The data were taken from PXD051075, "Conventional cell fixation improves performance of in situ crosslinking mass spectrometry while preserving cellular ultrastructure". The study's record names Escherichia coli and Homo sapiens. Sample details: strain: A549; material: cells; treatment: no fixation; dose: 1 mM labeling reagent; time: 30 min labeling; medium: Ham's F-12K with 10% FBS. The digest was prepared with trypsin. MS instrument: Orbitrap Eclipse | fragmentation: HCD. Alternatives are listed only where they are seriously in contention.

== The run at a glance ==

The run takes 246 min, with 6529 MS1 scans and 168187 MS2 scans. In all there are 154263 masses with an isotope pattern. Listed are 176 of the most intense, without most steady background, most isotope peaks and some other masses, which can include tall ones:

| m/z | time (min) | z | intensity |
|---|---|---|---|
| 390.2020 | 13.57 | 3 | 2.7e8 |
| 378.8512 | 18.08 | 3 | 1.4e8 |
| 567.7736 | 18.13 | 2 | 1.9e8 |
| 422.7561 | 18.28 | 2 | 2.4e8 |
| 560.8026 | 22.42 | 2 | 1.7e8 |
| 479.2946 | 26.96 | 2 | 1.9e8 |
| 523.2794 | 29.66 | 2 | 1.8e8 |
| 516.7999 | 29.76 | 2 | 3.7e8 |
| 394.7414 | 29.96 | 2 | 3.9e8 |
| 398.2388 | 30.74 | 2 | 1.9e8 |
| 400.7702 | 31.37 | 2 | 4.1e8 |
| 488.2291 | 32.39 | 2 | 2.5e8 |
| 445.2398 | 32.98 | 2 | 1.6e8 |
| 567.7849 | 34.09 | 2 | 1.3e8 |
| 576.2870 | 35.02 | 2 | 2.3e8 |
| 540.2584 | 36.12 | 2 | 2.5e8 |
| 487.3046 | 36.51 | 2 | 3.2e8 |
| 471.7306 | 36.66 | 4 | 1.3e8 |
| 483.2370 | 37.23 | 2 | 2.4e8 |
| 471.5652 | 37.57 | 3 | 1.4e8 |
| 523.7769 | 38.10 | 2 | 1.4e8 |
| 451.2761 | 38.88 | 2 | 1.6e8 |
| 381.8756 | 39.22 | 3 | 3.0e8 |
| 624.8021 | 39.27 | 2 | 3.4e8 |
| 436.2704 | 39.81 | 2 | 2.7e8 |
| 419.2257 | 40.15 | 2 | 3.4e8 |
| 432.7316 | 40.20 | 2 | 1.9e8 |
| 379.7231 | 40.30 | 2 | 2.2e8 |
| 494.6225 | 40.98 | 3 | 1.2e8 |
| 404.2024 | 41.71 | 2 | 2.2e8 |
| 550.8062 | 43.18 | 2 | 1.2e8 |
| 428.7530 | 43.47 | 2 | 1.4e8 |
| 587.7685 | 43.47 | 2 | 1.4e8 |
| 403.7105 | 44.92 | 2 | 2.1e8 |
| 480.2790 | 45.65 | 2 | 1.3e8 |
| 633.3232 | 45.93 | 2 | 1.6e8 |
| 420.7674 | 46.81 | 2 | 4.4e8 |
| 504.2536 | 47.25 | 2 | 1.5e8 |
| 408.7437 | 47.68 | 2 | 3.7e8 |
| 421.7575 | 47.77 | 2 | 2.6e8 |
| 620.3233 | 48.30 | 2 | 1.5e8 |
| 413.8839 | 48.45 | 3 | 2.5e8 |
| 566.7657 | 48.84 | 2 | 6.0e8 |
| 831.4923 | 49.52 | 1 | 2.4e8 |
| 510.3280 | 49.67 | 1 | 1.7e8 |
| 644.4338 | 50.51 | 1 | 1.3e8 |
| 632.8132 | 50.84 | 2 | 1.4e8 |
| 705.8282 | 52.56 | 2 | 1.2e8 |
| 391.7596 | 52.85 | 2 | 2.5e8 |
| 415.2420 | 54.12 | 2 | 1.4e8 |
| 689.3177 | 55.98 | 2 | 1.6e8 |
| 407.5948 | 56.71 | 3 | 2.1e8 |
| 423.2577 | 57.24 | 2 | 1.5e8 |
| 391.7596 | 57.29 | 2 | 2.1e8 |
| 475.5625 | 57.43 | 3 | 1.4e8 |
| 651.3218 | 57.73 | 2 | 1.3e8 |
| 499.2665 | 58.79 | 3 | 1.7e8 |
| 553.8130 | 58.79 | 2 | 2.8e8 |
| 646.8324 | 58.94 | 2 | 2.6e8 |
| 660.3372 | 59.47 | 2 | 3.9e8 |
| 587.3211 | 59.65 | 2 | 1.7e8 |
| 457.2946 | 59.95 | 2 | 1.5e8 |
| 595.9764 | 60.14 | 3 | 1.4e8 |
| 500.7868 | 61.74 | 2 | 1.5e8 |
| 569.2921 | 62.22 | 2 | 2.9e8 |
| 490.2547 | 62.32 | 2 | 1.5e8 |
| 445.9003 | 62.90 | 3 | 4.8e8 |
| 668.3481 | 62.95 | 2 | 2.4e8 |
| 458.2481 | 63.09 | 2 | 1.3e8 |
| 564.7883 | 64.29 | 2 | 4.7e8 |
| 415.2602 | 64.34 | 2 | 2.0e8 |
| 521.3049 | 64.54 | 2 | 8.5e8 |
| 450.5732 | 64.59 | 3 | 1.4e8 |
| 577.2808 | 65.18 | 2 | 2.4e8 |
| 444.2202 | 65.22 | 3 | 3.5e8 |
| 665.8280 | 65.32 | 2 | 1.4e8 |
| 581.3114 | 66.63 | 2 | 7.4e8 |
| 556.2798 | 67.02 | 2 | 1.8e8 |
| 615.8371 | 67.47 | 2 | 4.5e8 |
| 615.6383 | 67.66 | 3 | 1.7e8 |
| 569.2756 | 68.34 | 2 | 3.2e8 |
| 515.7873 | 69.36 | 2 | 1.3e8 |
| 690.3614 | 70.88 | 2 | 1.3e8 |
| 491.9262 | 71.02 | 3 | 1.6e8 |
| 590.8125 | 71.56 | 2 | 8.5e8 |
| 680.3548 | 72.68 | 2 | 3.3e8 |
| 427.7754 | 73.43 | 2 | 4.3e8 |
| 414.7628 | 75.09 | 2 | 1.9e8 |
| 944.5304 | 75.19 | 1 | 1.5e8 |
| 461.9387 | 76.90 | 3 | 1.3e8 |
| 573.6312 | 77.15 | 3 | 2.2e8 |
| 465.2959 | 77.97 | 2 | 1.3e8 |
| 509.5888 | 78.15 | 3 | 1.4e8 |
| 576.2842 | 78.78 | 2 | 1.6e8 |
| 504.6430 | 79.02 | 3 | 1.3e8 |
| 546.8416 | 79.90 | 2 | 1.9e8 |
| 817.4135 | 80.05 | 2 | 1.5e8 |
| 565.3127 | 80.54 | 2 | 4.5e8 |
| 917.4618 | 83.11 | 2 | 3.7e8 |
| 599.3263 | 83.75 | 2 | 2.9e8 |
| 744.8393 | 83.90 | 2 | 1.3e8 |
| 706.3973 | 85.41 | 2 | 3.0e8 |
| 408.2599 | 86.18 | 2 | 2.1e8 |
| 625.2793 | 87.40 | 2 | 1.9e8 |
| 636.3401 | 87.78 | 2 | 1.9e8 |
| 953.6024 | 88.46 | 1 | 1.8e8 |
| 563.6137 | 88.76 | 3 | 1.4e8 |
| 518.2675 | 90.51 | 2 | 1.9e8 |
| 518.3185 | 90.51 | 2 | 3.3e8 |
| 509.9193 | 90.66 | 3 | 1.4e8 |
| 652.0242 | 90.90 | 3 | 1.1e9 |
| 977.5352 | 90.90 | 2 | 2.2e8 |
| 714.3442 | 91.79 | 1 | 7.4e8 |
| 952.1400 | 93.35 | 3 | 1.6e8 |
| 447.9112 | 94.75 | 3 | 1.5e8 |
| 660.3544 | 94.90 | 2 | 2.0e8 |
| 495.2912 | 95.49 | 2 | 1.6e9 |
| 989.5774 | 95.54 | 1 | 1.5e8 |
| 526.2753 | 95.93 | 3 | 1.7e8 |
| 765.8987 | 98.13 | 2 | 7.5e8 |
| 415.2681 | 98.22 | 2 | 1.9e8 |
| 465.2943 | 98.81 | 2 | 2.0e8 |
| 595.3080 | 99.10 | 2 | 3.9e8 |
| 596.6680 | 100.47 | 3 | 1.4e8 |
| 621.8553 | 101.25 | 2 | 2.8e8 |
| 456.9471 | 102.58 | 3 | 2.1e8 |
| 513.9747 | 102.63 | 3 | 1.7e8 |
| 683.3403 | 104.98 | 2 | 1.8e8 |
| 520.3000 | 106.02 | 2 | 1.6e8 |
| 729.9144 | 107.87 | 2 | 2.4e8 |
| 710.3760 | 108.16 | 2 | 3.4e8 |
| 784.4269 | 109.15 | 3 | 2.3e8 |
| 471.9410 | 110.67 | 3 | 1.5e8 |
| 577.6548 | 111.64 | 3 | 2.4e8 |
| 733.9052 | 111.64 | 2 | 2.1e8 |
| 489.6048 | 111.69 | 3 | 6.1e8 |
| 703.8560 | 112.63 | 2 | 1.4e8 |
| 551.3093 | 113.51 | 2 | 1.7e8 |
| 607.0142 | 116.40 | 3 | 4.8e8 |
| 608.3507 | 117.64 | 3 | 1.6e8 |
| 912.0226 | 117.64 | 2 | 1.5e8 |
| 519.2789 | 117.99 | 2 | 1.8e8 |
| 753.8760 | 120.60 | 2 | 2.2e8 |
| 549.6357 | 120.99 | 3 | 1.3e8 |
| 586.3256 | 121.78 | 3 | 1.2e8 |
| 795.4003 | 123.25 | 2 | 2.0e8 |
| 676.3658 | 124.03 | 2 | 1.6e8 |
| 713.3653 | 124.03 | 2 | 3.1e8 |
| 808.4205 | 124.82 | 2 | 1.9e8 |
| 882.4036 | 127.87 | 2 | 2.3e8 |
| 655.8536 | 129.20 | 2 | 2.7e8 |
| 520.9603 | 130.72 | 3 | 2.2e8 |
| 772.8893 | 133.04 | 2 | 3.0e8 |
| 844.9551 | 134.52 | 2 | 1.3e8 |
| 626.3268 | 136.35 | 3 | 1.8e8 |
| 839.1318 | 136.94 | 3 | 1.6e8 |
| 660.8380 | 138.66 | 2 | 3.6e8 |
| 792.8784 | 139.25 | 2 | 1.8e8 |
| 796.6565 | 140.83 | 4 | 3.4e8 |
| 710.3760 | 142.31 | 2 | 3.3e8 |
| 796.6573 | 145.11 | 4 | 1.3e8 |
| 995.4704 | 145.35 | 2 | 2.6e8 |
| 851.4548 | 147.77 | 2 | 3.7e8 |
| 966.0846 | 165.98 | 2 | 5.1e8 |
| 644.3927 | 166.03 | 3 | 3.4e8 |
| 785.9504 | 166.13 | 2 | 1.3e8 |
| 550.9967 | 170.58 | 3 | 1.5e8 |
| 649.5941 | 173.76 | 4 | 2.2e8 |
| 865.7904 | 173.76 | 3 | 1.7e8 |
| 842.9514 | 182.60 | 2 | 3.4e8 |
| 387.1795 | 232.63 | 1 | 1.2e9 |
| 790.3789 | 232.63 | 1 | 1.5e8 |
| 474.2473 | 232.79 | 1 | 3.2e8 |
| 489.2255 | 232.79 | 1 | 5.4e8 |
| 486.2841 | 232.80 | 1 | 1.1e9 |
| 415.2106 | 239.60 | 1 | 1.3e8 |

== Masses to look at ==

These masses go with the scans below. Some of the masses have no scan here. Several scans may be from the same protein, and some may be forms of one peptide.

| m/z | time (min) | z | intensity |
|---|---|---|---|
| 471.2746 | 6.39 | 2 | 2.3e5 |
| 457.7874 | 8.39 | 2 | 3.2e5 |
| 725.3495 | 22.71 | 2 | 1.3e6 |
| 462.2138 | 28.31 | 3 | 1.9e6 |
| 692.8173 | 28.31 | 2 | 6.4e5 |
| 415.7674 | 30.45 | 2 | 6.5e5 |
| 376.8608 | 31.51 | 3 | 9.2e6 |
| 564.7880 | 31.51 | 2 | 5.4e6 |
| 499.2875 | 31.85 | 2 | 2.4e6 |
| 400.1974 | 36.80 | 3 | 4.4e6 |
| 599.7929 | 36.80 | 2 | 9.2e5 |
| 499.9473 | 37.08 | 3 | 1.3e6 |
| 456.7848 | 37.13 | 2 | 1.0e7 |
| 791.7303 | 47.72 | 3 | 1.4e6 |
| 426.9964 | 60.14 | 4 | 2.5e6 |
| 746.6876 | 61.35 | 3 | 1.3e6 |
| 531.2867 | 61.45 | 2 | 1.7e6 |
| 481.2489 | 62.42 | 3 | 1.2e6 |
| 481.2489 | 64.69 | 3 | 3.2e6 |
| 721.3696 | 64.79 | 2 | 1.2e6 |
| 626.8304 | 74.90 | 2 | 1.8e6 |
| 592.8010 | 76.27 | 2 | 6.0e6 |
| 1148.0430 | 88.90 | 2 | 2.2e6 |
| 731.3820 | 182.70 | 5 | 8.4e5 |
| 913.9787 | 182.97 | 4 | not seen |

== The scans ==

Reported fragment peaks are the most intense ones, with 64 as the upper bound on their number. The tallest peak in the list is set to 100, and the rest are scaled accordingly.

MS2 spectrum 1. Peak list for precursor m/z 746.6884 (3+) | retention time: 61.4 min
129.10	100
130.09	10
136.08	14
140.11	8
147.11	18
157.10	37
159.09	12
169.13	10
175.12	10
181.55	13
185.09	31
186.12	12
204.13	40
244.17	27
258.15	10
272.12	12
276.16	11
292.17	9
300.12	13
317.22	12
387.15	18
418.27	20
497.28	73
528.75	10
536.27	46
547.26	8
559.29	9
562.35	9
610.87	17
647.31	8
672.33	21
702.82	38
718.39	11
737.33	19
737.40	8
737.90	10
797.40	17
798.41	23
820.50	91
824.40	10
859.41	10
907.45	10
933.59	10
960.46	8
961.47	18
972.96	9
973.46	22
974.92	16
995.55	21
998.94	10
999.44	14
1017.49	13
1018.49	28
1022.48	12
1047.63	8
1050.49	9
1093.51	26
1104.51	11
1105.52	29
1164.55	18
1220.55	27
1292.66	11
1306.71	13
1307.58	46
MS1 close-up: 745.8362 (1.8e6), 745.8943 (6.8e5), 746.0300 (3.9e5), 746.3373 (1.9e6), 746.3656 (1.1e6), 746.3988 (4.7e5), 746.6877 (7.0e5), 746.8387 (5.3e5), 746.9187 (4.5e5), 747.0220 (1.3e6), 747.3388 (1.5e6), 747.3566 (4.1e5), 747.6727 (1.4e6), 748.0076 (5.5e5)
Annotation: 147.11 y1+, 276.16 y2+, 536.27 y4+, 907.45 y7+, 1022.48 y8+, 1093.51 y9+, 547.26 y9++, 1164.55 y10+, 998.94 y17++, 559.29 b5+, 859.41 b7+, 973.46 b8+, 129.10 y1-H2O+, 130.09 y1-NH3+, 258.15 y2-H2O+, 647.31 y5-NH3+, 528.75 b9-H2O++, 136.08 Y immonium, 159.09 W immonium, 999.44 y17++ isotope
Proposed sequence: KLGEMWNNTAADDKQPYEK, 99%
Probably co-isolated: SPSDSGYSYETIGK, charge 2, m/z 745.84; its peaks: 185.09 b2+, 204.13 y2+, 272.12 b3+, 317.22 y3+, 387.15 b4+, 418.27 y4+, 797.40 y7+, 960.46 y8+, 1017.49 y9+, 1104.51 y10+

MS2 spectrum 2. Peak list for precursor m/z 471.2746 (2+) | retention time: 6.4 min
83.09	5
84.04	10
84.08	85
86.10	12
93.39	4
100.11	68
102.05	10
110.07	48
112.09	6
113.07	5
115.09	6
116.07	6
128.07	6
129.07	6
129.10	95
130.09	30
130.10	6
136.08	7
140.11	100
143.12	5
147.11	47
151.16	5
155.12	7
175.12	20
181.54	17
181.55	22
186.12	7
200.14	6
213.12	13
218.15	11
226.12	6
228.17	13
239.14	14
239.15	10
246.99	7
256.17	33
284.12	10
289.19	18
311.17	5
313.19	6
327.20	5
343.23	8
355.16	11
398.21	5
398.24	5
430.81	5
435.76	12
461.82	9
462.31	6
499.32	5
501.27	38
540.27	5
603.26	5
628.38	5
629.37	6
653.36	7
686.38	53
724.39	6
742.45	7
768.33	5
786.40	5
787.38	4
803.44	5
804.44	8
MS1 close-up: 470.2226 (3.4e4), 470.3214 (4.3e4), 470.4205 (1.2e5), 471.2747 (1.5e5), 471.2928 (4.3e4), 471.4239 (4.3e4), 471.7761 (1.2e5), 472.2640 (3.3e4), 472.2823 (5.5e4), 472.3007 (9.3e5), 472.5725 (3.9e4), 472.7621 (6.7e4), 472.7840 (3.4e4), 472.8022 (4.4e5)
Annotation: 147.11 y1+, 218.15 y2+, 289.19 y3+, 501.27 y5+, 686.38 y7+, 435.76 y8++, 256.17 b2+, 313.19 b3+, 653.36 b6+, 724.39 b7+, 129.10 y1-H2O+, 130.09 y1-NH3+, 200.14 y2-H2O+, 239.14 b2-NH3+, 228.17 a2+, 284.12 internal PDA, 355.16 internal PDAA, 398.21 internal GKPD, 84.08 K-NH3 immonium
Proposed sequence: AK[Propionyl]GKPDAAK, 90%

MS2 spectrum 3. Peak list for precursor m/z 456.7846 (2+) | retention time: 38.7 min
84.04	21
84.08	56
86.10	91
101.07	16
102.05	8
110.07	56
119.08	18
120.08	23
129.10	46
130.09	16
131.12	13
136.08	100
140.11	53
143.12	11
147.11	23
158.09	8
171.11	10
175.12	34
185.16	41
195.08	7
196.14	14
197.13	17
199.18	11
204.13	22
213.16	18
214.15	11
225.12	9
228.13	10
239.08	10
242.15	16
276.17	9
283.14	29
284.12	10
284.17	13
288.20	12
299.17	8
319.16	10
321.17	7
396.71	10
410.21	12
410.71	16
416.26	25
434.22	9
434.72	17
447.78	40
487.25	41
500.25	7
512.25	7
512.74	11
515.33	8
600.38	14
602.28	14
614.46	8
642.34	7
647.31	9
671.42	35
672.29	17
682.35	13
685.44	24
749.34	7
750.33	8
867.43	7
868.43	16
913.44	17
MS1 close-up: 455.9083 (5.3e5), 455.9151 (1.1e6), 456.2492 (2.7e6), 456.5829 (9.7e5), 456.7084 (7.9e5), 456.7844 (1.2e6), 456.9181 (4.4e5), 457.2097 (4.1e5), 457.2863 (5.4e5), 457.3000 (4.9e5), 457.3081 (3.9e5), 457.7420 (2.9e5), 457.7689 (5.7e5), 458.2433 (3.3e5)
Annotation: 175.12 y1+, 288.20 y2+, 416.26 y3+, 600.38 y4+, 671.42 y5+, 242.15 b2+, 158.09 y1-NH3+, 225.12 b2-NH3+, 101.07 a1+, 214.15 a2+, 447.78 p-H2O++, 84.04 Q-NH3 immonium, 86.10 L/I immonium
Proposed sequence: QLAK[Propionyl]QLR, 55% / QLAK[Propionyl]QIR, 20% / something else, 25%
I/L variants: identical fragment masses.

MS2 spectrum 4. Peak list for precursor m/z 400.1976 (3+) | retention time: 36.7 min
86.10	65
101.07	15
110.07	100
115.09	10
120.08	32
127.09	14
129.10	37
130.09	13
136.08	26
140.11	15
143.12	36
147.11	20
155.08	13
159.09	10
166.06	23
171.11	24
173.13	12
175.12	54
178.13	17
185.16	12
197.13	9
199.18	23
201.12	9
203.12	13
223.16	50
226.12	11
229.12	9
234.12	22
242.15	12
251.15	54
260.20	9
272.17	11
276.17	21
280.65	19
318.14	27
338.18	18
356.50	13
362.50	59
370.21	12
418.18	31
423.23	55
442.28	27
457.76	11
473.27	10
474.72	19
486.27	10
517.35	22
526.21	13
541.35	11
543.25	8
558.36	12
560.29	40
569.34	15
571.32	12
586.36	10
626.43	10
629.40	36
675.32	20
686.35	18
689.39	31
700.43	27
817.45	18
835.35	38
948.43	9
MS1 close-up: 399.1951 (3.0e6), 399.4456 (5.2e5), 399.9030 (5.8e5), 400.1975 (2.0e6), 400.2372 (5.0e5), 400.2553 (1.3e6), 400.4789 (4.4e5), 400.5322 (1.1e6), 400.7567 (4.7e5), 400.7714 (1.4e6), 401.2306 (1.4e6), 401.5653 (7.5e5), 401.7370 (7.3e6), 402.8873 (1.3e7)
Annotation: 175.12 y1+, 276.17 y2+, 423.23 y3+, 560.29 y4+, 280.65 y4++, 675.32 y5+, 835.35 y6+, 418.18 y6++, 948.43 y7+, 474.72 y7++, 543.25 y8++, 362.50 y8+++, 251.15 b2+, 223.16 a2+, 526.21 internal HIC[Carbamidomethyl]D, 86.10 L/I immonium, 110.07 H immonium, 120.08 F immonium
Proposed sequence: LHIC[Carbamidomethyl]DHFTR, 99%
Probably co-isolated: VAAGLQIK, charge 2, m/z 400.26; its peaks: 147.11 y1+, 171.11 b2+, 242.15 b3+, 260.20 y2+, 558.36 y5+, 629.40 y6+, 700.43 y7+

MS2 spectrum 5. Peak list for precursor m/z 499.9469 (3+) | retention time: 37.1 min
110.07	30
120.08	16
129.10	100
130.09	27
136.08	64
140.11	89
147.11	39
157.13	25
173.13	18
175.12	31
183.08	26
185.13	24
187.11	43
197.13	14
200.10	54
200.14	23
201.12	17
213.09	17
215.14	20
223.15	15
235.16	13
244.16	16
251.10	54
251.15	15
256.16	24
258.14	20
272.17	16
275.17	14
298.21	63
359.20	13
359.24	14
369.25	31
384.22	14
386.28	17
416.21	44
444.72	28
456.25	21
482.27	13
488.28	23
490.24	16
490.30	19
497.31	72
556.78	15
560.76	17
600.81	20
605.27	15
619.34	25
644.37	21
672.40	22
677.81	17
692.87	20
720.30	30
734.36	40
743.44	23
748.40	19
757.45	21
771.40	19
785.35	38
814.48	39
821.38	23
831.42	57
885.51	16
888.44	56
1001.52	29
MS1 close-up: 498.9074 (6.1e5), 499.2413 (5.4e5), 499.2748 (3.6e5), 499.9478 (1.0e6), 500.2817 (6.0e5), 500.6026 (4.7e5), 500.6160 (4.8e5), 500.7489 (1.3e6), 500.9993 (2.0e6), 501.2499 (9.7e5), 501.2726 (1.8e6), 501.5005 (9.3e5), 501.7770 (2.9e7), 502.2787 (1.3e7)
Annotation: 175.12 y1+, 488.28 y4+, 672.40 y6+, 743.44 y7+, 1001.52 y9+, 200.10 b2+, 384.22 b4+, 497.31 b5+, 183.08 b2-NH3+
Proposed sequence: QAALLEEAALLAER, 95%

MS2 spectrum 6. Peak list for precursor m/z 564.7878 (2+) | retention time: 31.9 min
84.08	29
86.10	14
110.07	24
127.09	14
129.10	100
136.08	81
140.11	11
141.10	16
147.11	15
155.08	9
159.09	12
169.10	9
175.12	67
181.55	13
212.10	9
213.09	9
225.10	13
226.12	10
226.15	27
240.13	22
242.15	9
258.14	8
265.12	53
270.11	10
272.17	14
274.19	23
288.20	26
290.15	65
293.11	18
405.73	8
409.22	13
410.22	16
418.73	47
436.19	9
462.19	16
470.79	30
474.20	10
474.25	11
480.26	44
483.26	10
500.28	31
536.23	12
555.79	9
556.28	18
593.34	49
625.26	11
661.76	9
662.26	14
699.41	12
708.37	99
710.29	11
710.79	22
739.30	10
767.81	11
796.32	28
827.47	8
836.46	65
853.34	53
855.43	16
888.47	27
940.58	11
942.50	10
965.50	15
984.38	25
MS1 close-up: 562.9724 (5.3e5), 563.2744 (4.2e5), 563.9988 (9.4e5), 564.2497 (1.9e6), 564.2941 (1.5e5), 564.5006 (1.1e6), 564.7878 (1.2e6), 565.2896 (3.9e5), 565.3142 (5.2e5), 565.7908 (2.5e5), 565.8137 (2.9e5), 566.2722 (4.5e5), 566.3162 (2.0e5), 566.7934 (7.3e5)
Annotation: 175.12 y1+, 409.22 y3+, 480.26 y4+, 593.34 y5+, 708.37 y6+, 836.46 y7+, 418.73 y7++, 965.50 y8+, 483.26 y8++, 293.11 b2+, 536.23 b4+, 410.22 y7-NH3++, 474.25 y8-H2O++, 265.12 a2+, 240.13 internal EK-H2O, 258.14 internal EK, 84.08 K-NH3 immonium, 86.10 L/I immonium, 136.08 Y immonium
Proposed sequence: YEKDIAAYR, 99%
Probably co-isolated: APKPDGPGGGPGGSHMGGNYGDDR, charge 4, m/z 564.00; its peaks: 169.10 b2+, 290.15 y2+, 462.19 y4+, 625.26 y5+, 739.30 y6+, 796.32 y7+, 853.34 y8+, 984.38 y9+

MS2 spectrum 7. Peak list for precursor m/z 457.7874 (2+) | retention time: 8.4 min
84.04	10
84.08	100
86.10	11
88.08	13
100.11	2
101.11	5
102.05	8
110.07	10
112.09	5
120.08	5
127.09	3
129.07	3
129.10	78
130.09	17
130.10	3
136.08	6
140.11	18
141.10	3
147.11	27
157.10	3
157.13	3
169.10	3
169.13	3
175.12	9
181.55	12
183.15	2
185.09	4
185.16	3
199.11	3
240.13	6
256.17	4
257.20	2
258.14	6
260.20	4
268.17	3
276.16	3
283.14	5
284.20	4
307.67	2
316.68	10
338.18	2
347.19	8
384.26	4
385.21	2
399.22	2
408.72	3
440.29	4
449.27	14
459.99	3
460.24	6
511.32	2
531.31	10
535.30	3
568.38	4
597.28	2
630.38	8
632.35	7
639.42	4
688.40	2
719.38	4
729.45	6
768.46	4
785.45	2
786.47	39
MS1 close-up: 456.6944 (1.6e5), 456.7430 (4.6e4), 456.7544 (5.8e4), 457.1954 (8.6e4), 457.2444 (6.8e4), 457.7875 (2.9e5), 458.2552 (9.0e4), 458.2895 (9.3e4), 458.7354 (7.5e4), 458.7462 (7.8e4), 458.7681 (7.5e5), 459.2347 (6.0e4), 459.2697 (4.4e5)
Annotation: 147.11 y1+, 276.16 y2+, 347.19 y3+, 531.31 y4+, 630.38 y5+, 729.45 y6+, 786.47 y7+, 384.26 b4+, 568.38 b5+, 639.42 b6+, 768.46 b7+, 129.10 y1-H2O+, 130.09 y1-NH3+, 258.14 y2-H2O+, 169.10 b2-NH3+, 268.17 b3-NH3+, 101.11 a1+, 257.20 a3+, 449.27 p-NH3++, 256.17 internal GVV, 385.21 internal K[Propionyl]AE, 440.29 internal GVVK[Propionyl], 84.04 E-H2O immonium, 84.08 K-NH3 immonium, 102.05 E immonium
Proposed sequence: KGVVK[Propionyl]AEK, 90%

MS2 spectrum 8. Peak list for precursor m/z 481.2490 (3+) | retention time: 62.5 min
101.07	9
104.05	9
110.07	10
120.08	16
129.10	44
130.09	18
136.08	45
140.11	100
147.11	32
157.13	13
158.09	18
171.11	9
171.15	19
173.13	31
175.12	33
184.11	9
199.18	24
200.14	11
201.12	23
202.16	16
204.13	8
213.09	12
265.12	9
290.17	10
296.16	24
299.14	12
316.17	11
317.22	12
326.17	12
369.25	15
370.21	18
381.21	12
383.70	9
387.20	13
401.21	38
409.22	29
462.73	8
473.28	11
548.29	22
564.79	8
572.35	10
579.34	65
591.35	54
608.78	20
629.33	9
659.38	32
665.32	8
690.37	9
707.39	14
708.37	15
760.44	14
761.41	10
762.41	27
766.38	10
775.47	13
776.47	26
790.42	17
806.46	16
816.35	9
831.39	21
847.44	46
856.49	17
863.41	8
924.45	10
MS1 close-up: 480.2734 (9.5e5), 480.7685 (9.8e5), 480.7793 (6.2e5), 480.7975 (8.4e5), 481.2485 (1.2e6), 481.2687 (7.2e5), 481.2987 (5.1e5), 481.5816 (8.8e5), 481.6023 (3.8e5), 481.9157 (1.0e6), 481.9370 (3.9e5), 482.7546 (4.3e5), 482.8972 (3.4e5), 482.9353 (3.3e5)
Annotation: 175.12 y1+, 409.22 y3+, 708.37 y6+, 564.79 y9++, 158.09 y1-NH3+, 690.37 y6-H2O+, 296.16 b2-H2O+, 831.39 b6-H2O+, 136.08 Y immonium
Proposed sequence: EK[Propionyl]YEKDIAAYR, 40% / something else, 60%

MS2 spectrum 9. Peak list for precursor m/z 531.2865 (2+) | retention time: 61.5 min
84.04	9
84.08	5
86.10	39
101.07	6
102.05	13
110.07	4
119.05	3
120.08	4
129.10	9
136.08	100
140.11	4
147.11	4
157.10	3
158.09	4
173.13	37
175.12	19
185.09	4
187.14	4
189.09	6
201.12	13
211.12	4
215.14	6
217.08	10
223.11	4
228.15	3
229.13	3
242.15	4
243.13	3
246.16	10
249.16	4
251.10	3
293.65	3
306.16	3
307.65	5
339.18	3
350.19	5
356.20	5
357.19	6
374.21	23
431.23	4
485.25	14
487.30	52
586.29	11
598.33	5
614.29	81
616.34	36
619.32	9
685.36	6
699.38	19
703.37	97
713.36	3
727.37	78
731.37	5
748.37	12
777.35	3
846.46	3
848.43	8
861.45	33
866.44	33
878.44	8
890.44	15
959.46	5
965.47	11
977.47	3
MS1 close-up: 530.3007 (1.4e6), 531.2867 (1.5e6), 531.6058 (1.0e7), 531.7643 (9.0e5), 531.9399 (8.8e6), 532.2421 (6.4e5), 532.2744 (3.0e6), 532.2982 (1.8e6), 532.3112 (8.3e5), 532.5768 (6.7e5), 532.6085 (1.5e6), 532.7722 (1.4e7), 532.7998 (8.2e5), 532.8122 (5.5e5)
Annotation: 175.12 y1+, 306.16 y2+, 619.32 y4+, 748.37 y5+, 861.45 y6+, 431.23 y6++, 201.12 b2+, 158.09 y1-NH3+, 173.13 a2+, 84.04 E-H2O immonium, 86.10 L/I immonium, 102.05 E immonium
Proposed sequence: TVLEK[Propionyl]EMR, 65% / something else, 35%

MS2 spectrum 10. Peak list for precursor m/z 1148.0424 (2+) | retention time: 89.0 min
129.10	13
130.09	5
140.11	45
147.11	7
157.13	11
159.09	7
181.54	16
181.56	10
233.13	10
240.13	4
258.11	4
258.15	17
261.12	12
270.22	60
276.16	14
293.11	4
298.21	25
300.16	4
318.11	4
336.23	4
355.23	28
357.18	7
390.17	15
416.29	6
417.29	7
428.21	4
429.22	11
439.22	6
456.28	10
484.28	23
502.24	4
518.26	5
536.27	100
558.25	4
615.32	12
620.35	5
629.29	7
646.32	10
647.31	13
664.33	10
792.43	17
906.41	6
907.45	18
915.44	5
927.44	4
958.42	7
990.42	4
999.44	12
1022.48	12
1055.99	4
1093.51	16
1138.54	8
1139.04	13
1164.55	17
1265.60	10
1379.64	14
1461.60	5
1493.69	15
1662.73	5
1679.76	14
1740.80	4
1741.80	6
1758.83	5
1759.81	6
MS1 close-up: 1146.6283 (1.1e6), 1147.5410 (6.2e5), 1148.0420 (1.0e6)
Annotation: 147.11 y1+, 276.16 y2+, 439.22 y3+, 536.27 y4+, 664.33 y5+, 792.43 y6+, 907.45 y7+, 1022.48 y8+, 1093.51 y9+, 1164.55 y10+, 1265.60 y11+, 1379.64 y12+, 1493.69 y13+, 1679.76 y14+, 298.21 b2+, 355.23 b3+, 484.28 b4+, 615.32 b5+, 915.44 b7+, 1758.83 b15+, 129.10 y1-H2O+, 130.09 y1-NH3+, 258.15 y2-H2O+, 518.26 y4-H2O+, 646.32 y5-H2O+, 647.31 y5-NH3+, 1662.73 y14-NH3+, 990.42 y17-NH3++, 1740.80 b15-H2O+, 157.13 a1+, 270.22 a2+, 456.28 a4+, 1138.54 p-H2O++, 1139.04 p-NH3++, 233.13 internal PY-CO, 258.11 internal AAD, 261.12 internal PY, 293.11 internal YE, 300.16 internal LGE, 318.11 internal GEM, 390.17 internal PYE, 159.09 W immonium, 1741.80 b15-H2O+ isotope
Proposed sequence: K[Propionyl]LGEMWNNTAADDKQPYEK picked at isotope +1, 65% / [Propionyl]-KLGEMWNNTAADDKQPYEK picked at isotope +1, 5% / something else, 30%
The fragments leave the site open.

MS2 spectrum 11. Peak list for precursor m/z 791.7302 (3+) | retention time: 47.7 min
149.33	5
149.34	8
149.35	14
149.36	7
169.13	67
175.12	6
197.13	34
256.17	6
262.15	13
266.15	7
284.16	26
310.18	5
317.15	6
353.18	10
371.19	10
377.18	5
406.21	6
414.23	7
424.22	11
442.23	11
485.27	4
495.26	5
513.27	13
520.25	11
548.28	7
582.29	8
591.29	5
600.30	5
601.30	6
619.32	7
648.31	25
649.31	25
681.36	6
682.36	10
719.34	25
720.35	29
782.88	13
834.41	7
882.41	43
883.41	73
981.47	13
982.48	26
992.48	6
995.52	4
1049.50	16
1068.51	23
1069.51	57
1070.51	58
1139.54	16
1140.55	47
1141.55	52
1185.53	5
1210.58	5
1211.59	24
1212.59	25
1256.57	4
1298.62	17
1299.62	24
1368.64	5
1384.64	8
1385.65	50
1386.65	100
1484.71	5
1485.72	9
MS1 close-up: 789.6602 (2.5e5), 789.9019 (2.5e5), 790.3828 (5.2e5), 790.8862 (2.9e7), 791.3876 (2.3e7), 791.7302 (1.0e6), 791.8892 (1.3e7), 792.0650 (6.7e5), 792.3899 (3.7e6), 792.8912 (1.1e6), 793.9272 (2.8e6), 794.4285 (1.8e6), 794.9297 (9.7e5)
Annotation: 175.12 y1+, 548.28 y5+, 619.32 y6+, 834.41 y8+, 992.48 y10+, 1049.50 y11+, 995.52 b10+, 1211.59 b12+, 601.30 y6-H2O+, 682.36 b14-H2O++, 1212.59 b12+ isotope
Proposed sequence: ARPPSGSSK[Propionyl]ATDLGGTSQAGTSQR, 35% / something else, 65%

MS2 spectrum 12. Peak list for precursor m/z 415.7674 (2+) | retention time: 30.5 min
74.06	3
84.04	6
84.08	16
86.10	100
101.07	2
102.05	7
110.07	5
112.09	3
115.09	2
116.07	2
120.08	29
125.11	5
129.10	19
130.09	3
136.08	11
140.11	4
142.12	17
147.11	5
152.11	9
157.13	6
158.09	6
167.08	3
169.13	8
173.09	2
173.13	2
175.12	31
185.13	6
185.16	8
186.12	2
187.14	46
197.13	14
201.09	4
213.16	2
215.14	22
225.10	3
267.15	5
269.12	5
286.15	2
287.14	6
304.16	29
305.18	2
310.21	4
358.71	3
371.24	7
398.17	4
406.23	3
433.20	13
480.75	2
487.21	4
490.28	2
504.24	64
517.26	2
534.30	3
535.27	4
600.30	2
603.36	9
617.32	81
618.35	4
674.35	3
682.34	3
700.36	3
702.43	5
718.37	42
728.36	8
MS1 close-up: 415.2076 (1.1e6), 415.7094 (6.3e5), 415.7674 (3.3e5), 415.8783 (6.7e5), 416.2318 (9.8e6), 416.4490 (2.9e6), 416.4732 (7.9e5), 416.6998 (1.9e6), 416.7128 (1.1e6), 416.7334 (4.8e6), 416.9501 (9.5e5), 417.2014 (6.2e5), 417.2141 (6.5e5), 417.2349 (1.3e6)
Annotation: 175.12 y1+, 490.28 y4+, 603.36 y5+, 702.43 y6+, 158.09 y1-NH3+, 84.08 K-NH3 immonium, 86.10 L/I immonium, 112.09 R-NH3 immonium
Proposed sequence: KVLAIMR, 70% / something else, 30%

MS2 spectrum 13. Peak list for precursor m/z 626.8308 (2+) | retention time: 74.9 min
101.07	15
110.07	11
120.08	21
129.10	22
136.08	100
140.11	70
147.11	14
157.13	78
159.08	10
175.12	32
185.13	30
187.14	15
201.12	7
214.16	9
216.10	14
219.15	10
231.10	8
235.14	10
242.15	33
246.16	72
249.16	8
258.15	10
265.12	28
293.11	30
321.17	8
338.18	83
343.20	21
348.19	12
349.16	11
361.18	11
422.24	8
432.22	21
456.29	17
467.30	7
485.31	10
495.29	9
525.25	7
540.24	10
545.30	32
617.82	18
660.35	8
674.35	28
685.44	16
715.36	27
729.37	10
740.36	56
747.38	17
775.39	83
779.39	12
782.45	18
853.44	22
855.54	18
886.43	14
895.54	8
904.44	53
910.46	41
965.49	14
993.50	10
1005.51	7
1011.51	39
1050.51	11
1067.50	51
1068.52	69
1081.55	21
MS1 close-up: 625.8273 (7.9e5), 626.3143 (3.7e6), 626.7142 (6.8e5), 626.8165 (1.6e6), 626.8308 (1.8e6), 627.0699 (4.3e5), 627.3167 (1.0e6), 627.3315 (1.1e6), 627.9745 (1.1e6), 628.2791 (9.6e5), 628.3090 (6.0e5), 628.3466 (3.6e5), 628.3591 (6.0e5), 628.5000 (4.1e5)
Annotation: 175.12 y1+, 338.18 y2+, 540.24 y4+, 740.36 y6+, 853.44 y7+, 910.46 y8+, 1011.51 y9+, 242.15 b2+, 343.20 b3+, 993.50 y9-H2O+, 1050.51 y10-H2O+, 495.29 b5-H2O+, 157.13 a1+, 214.16 a2+, 617.82 p-H2O++, 159.08 internal GT, 201.12 internal LS, 216.10 internal GTG, 136.08 Y immonium
Proposed sequence: K[Propionyl]GTGLLSSDYR, 75% / [Propionyl]-KGTGLLSSDYR, 10%
The fragments leave the site open.

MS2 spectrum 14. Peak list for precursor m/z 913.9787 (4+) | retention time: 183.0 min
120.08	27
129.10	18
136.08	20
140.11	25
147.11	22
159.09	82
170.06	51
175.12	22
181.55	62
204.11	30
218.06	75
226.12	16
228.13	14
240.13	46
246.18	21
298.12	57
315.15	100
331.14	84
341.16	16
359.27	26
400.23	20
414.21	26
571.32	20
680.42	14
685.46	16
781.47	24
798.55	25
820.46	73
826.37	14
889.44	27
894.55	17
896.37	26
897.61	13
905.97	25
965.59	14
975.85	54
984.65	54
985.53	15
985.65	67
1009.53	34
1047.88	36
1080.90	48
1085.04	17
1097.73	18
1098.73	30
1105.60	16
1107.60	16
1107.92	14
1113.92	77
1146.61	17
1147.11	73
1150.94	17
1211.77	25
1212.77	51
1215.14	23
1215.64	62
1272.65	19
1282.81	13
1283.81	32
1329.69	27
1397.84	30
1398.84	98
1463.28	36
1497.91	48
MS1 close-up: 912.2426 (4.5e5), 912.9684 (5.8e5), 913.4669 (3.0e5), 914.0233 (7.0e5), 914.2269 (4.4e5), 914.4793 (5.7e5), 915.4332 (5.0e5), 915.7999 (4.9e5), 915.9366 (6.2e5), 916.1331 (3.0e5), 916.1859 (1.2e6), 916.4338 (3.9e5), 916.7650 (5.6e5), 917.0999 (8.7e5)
Annotation: 175.12 y1+, 680.42 y6+, 781.47 y7+, 894.55 y8+, 965.59 y9+, 1146.61 y20++, 1215.14 y21++, 1272.65 y22++, 315.15 b2+, 414.21 b3+, 298.12 b2-NH3+, 1085.04 b19-H2O++, 159.09 W immonium, 1215.64 y21++ isotope
Proposed sequence: WQVVDTPGILDHPLEDRNTIEMQAITALAHLR, 90%
Probably co-isolated: GC[Carbamidomethyl]IVDANLSVLNLVIVK, charge 2, m/z 914.02; its peaks: 147.11 y1+, 218.06 b2+, 246.18 y2+, 331.14 b3+, 359.27 y3+, 685.46 y6+, 798.55 y7+, 897.61 y8+, 984.65 y9+, 1097.73 y10+, 1211.77 y11+, 1282.81 y12+, 1397.84 y13+

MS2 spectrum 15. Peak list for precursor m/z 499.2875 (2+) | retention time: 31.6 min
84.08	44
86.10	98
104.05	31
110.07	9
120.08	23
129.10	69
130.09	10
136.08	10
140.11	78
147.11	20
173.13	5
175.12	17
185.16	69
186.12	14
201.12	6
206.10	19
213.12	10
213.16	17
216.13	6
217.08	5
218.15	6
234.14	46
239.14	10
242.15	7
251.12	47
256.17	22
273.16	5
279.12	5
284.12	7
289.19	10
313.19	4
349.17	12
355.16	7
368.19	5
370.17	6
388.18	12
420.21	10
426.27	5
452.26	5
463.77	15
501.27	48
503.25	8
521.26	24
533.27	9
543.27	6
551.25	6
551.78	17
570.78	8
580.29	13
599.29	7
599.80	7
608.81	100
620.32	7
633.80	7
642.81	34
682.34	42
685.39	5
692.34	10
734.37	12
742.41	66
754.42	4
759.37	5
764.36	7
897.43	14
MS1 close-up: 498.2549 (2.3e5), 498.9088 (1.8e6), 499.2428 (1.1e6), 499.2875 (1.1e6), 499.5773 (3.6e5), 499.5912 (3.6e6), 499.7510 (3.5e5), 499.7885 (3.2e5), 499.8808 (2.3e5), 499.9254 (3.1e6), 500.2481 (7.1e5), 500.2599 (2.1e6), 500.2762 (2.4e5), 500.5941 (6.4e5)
Against scan 2, the neutral mass is about 56.03 Da heavier. Shared peaks include scan 2's b2+, b3+, y1+, y2+, y3+ and y5+. Shifted by that mass, divided by the ion's charge: that scan's y7+ to 742.41, y8++ to 463.77.
Annotation: 147.11 y1+, 218.15 y2+, 289.19 y3+, 501.27 y5+, 685.39 y6+, 742.41 y7+, 463.77 y8++, 256.17 b2+, 313.19 b3+, 129.10 y1-H2O+, 130.09 y1-NH3+, 201.12 y2-NH3+, 239.14 b2-NH3+, 84.08 K-NH3 immonium
Proposed sequence: AK[Propionyl]GK[Propionyl]PDAAK, 90%

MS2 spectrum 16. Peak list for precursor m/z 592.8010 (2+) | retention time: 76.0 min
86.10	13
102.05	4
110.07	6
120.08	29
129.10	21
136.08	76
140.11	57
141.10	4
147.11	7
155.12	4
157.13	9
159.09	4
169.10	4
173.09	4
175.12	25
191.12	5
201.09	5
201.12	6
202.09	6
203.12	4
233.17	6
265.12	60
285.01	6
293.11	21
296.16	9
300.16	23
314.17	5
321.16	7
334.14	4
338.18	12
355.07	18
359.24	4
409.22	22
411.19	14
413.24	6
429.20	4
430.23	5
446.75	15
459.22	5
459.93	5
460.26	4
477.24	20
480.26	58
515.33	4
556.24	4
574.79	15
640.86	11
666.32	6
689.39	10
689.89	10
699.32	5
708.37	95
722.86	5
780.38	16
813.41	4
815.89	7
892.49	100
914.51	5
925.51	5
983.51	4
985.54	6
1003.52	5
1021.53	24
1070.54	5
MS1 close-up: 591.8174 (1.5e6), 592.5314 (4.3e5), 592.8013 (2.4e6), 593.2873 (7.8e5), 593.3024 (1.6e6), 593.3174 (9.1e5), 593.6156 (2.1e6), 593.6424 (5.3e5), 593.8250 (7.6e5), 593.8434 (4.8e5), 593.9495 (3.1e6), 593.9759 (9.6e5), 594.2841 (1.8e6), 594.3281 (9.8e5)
Against scan 6, the neutral mass is about 56.03 Da heavier. Shared peaks include scan 6's b2+, y1+, y3+, y4+ and y6+. Shifted by that mass, divided by the ion's charge: scan 6's y7+ to 892.49, y7++ to 446.75, y8+ to 1021.53.
Annotation: 175.12 y1+, 338.18 y2+, 409.22 y3+, 480.26 y4+, 708.37 y6+, 892.49 y7+, 446.75 y7++, 1021.53 y8+, 293.11 b2+, 477.24 b3+, 321.16 y2-NH3+, 1003.52 y8-H2O+, 459.22 b3-H2O+, 265.12 a2+, 296.16 internal EK[Propionyl]-H2O, 300.16 internal K[Propionyl]D, 314.17 internal EK[Propionyl], 411.19 internal EK[Propionyl]D-H2O, 413.24 internal K[Propionyl]DI, 429.20 internal EK[Propionyl]D, 86.10 L/I immonium, 102.05 E immonium, 136.08 Y immonium
Proposed sequence: YEK[Propionyl]DIAAYR, 90%

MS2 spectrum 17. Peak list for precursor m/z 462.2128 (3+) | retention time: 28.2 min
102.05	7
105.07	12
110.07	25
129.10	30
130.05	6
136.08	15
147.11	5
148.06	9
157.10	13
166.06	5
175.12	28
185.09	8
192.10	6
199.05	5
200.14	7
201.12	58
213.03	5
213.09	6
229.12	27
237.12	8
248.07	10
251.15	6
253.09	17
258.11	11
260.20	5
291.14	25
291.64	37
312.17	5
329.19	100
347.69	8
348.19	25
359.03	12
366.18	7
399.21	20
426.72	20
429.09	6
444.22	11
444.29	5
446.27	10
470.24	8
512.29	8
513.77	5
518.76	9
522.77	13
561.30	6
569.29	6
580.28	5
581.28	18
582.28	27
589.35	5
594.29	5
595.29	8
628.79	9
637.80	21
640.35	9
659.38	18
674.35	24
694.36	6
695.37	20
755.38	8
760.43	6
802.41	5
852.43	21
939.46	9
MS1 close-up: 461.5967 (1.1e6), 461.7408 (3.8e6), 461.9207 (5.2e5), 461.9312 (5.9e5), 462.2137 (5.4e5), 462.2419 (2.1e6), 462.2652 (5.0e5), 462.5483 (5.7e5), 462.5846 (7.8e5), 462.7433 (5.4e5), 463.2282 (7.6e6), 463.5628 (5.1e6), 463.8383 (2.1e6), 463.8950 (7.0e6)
Annotation: 175.12 y1+, 399.21 y3+, 512.29 y4+, 640.35 y5+, 755.38 y6+, 852.43 y7+, 426.72 y7++, 939.46 y8+, 470.24 y8++, 518.76 y9++, 569.29 y10++, 248.07 b2+, 312.17 y5-NH3++, 110.07 H immonium
Proposed sequence: SC[Carbamidomethyl]TPSPDQISHR, 99%
Probably co-isolated: DIIHDPGR, charge 2, m/z 461.74; its peaks: 229.12 b2+, 329.19 y3+, 444.22 y4+, 581.28 y5+, 594.29 b5+, 694.36 y6+

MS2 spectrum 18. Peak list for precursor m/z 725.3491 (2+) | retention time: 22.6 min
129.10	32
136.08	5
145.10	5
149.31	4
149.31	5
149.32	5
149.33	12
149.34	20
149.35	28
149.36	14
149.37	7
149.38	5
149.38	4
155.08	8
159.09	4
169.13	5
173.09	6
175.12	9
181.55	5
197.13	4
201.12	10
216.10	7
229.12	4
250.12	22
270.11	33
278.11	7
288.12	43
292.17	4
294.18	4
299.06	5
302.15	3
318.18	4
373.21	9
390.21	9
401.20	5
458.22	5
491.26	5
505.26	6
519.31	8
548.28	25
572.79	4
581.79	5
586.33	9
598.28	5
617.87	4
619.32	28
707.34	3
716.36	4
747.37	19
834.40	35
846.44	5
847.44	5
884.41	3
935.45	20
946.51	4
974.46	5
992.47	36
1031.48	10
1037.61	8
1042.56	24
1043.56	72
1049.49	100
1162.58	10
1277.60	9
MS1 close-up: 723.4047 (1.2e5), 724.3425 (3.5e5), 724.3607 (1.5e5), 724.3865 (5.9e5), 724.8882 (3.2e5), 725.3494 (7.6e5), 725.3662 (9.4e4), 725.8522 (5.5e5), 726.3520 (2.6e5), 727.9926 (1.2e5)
Annotation: 175.12 y1+, 390.21 y3+, 491.26 y4+, 548.28 y5+, 619.32 y6+, 747.37 y7+, 834.40 y8+, 935.45 y9+, 992.47 y10+, 1049.49 y11+, 1162.58 y12+, 581.79 y12++, 1277.60 y13+, 173.09 b2+, 288.12 b3+, 401.20 b4+, 458.22 b5+, 974.46 y10-H2O+, 1031.48 y11-H2O+, 572.79 y12-H2O++, 155.08 b2-H2O+, 270.11 b3-H2O+, 598.28 b7-H2O+, 884.41 b10-H2O+, 145.10 a2+, 373.21 a4+, 201.12 internal DL-CO, 216.10 internal SQ, 229.12 internal DL
Proposed sequence: ATDLGGTSQAGTSQR, 99%

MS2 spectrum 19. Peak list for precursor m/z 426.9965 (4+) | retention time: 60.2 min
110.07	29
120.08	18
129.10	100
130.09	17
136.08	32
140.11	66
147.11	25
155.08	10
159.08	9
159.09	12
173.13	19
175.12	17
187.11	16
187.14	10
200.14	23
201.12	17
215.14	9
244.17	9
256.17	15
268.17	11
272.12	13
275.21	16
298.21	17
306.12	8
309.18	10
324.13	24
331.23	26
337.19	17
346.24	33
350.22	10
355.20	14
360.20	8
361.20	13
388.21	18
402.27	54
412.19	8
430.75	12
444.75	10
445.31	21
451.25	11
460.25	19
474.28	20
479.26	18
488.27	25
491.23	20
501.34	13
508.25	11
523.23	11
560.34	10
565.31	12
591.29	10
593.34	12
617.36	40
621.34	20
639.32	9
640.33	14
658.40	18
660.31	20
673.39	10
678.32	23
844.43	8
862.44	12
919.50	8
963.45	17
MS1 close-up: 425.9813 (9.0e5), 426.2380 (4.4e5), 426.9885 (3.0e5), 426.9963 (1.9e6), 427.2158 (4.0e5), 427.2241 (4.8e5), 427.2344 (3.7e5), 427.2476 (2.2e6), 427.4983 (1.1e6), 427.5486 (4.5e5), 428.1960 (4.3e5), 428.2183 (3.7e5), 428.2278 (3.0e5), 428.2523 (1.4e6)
Annotation: 147.11 y1+, 275.21 y2+, 346.24 y3+, 445.31 y4+, 560.34 y5+, 617.36 y6+, 309.18 y6++, 298.21 b2+, 621.34 b5+, 388.21 b7++, 444.75 b8++, 488.27 b9++, 129.10 y1-H2O+, 130.09 y1-NH3+, 479.26 b9-H2O++, 593.34 a5+, 268.17 internal PGL, 272.12 internal GDV, 306.12 internal GEH-H2O, 324.13 internal GEH, 355.20 internal PGLS, 508.25 internal K[Propionyl]GEH, 110.07 H immonium
Proposed sequence: IK[Propionyl]GEHPGLSIGDVAKK, 80% / something else, 20%

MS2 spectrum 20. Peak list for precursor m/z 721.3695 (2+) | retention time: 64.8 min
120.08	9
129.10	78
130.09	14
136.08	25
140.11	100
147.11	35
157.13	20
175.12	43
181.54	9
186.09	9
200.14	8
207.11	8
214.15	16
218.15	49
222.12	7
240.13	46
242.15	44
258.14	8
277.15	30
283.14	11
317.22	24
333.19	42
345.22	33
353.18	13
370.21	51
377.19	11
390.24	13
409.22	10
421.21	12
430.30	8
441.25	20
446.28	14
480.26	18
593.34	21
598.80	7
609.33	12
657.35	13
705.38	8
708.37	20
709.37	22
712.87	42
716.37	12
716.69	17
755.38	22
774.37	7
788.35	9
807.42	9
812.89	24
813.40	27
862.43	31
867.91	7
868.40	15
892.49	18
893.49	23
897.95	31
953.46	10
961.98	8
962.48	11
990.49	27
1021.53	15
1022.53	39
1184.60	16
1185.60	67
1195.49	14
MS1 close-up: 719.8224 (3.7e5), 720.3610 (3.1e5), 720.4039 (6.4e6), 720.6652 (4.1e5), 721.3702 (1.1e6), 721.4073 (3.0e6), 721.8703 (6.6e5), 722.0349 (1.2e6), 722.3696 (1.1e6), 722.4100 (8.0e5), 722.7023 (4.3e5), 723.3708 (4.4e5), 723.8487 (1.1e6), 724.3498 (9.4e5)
Relative to scan 16, this peptide measures about 257.14 Da heavier. Recurring here: scan 16's y1+, y3+, y4+, y6+, y7+ and y8+.
Annotation: 175.12 y1+, 409.22 y3+, 480.26 y4+, 593.34 y5+, 708.37 y6+, 892.49 y7+, 1021.53 y8+, 1184.60 y9+, 258.14 b2+, 421.21 b3+, 962.48 b7+, 240.13 b2-H2O+, 716.37 b5-H2O+, 136.08 Y immonium
Proposed sequence: EKYEK[Propionyl]DIAAYR, 90%

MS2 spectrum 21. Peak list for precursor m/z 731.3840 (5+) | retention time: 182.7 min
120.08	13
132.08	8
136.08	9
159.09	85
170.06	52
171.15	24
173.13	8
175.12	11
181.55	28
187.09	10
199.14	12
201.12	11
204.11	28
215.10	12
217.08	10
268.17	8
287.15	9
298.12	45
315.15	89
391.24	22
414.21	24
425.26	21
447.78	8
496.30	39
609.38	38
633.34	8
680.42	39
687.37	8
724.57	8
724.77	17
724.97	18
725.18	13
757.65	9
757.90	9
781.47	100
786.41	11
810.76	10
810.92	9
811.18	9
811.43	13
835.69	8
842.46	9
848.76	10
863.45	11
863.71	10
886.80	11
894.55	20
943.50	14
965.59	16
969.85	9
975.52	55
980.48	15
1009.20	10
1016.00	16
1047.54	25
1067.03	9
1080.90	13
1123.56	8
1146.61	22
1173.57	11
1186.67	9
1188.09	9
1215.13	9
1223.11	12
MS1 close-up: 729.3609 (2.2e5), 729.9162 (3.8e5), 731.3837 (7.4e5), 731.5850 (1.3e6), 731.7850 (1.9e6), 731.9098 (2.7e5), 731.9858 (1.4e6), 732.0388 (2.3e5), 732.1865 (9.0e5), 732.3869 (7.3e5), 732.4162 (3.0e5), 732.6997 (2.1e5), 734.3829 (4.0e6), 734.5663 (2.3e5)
The same neutral mass as scan 14, in a different charge state and at about the same time. The peaks in common include scan 14's b2+, b3+, y1+, y6+, y7+, y8+, y9+ and y20++.
Annotation: 175.12 y1+, 425.26 y3+, 496.30 y4+, 609.38 y5+, 680.42 y6+, 781.47 y7+, 391.24 y7++, 894.55 y8+, 447.78 y8++, 965.59 y9+, 1146.61 y20++, 975.52 y26+++, 1009.20 y27+++, 1047.54 y28+++, 315.15 b2+, 414.21 b3+, 786.41 b14++, 298.12 b2-NH3+, 287.15 a2+, 171.15 internal VV-CO, 199.14 internal VV, 215.10 internal VD, 217.08 internal DT, 268.17 internal PGI, 633.34 internal PGILDH, 159.09 W immonium
Proposed sequence: WQVVDTPGILDHPLEDRNTIEMQAITALAHLR, 99%

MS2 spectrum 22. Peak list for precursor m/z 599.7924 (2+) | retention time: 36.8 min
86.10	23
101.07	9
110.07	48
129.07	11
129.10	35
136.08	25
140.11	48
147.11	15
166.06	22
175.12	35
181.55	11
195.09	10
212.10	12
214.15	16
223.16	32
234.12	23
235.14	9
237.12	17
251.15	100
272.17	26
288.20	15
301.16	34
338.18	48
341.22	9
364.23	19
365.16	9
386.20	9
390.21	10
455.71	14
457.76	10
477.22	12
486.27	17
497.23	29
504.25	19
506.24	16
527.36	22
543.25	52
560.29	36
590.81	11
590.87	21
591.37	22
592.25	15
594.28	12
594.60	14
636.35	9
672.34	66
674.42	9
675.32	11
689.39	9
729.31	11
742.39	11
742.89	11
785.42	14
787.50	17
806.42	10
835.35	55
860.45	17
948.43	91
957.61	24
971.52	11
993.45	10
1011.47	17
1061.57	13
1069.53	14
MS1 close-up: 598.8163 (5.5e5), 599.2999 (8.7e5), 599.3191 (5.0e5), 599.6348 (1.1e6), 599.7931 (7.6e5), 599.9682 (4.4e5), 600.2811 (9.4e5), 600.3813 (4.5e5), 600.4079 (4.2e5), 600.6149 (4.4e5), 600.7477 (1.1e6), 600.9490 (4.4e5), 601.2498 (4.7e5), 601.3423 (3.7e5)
Same neutral mass as scan 4, at another charge and at about the same time. Shared peaks include scan 4's b2+, y1+, y4+, y5+, y6+, y7+ and y8++.
Annotation: 175.12 y1+, 560.29 y4+, 675.32 y5+, 835.35 y6+, 948.43 y7+, 543.25 y8++, 251.15 b2+, 364.23 b3+, 223.16 a2+, 86.10 L/I immonium, 110.07 H immonium
Proposed sequence: LHIC[Carbamidomethyl]DHFTR, 99%

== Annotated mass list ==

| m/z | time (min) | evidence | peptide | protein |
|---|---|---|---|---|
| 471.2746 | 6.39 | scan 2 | AK[Propionyl]GKPDAAK | HMGB1 |
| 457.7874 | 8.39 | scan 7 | KGVVK[Propionyl]AEK | HMGB1 (or a close relative) |
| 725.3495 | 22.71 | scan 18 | ATDLGGTSQAGTSQR | ZC3HAV1 |
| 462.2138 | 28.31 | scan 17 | SC[Carbamidomethyl]TPSPDQISHR | ZC3HAV1 |
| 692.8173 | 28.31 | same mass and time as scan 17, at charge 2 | SC[Carbamidomethyl]TPSPDQISHR | ZC3HAV1 |
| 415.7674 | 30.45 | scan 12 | KVLAIMR (uncertain) | ZC3HAV1, if the peptide is right |
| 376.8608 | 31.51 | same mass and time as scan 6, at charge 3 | YEKDIAAYR | HMGB1 (or a close relative) |
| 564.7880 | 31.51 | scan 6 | YEKDIAAYR | HMGB1 (or a close relative) |
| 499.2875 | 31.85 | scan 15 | AK[Propionyl]GK[Propionyl]PDAAK | HMGB1 |
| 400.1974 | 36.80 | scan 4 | LHIC[Carbamidomethyl]DHFTR | ZC3HAV1 |
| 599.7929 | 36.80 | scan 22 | LHIC[Carbamidomethyl]DHFTR | ZC3HAV1 |
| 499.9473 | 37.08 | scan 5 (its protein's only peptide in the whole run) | QAALLEEAALLAER | SPTBN4 (rests on one peptide) |
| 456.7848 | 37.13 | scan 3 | QLAK[Propionyl]QLR (uncertain) | GTPBP4 (or a close relative), if the peptide is right |
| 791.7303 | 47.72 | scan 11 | ARPPSGSSK[Propionyl]ATDLGGTSQAGTSQR (only a guess) | ZC3HAV1, if the peptide is right |
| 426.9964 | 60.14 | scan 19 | IK[Propionyl]GEHPGLSIGDVAKK (uncertain) | HMGB1 (or a close relative), if the peptide is right |
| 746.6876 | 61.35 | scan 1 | KLGEMWNNTAADDKQPYEK | HMGB1 |
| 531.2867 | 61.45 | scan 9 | TVLEK[Propionyl]EMR (uncertain) | GTPBP4, if the peptide is right |
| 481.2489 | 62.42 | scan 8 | EK[Propionyl]YEKDIAAYR (only a guess) | HMGB1 (or a close relative), if the peptide is right |
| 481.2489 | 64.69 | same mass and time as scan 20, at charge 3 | EKYEK[Propionyl]DIAAYR | HMGB1 (or a close relative) |
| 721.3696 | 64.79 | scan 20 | EKYEK[Propionyl]DIAAYR | HMGB1 (or a close relative) |
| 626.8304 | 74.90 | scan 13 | K[Propionyl]GTGLLSSDYR (site uncertain) | ZC3HAV1 |
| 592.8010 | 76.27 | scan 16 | YEK[Propionyl]DIAAYR | HMGB1 (or a close relative) |
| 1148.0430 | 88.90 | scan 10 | K[Propionyl]LGEMWNNTAADDKQPYEK picked at isotope +1 (uncertain) | HMGB1, if the peptide is right |
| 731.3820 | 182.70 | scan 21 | WQVVDTPGILDHPLEDRNTIEMQAITALAHLR | GTPBP4 |
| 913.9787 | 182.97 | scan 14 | WQVVDTPGILDHPLEDRNTIEMQAITALAHLR | GTPBP4 |

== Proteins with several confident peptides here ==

- Scans 1, 2, 6, 7, 15, 16 and 20: 5 peptides of High mobility group protein B1 (HMGB1, P09429). These scans cover residues 128-146 and 153-180 of its 215 residues. 3 of the peptides could also come from a close relative. Scans 8, 10 and 19 may belong here too.
- Scans 4, 13, 17, 18 and 22: 4 peptides of Zinc finger CCCH-type antiviral protein 1 (ZC3HAV1, Q7Z2W4). These scans cover residues 171-179, 271-282, 315-329 and 401-411 of its 902 residues. Scans 11 and 12 may belong here too.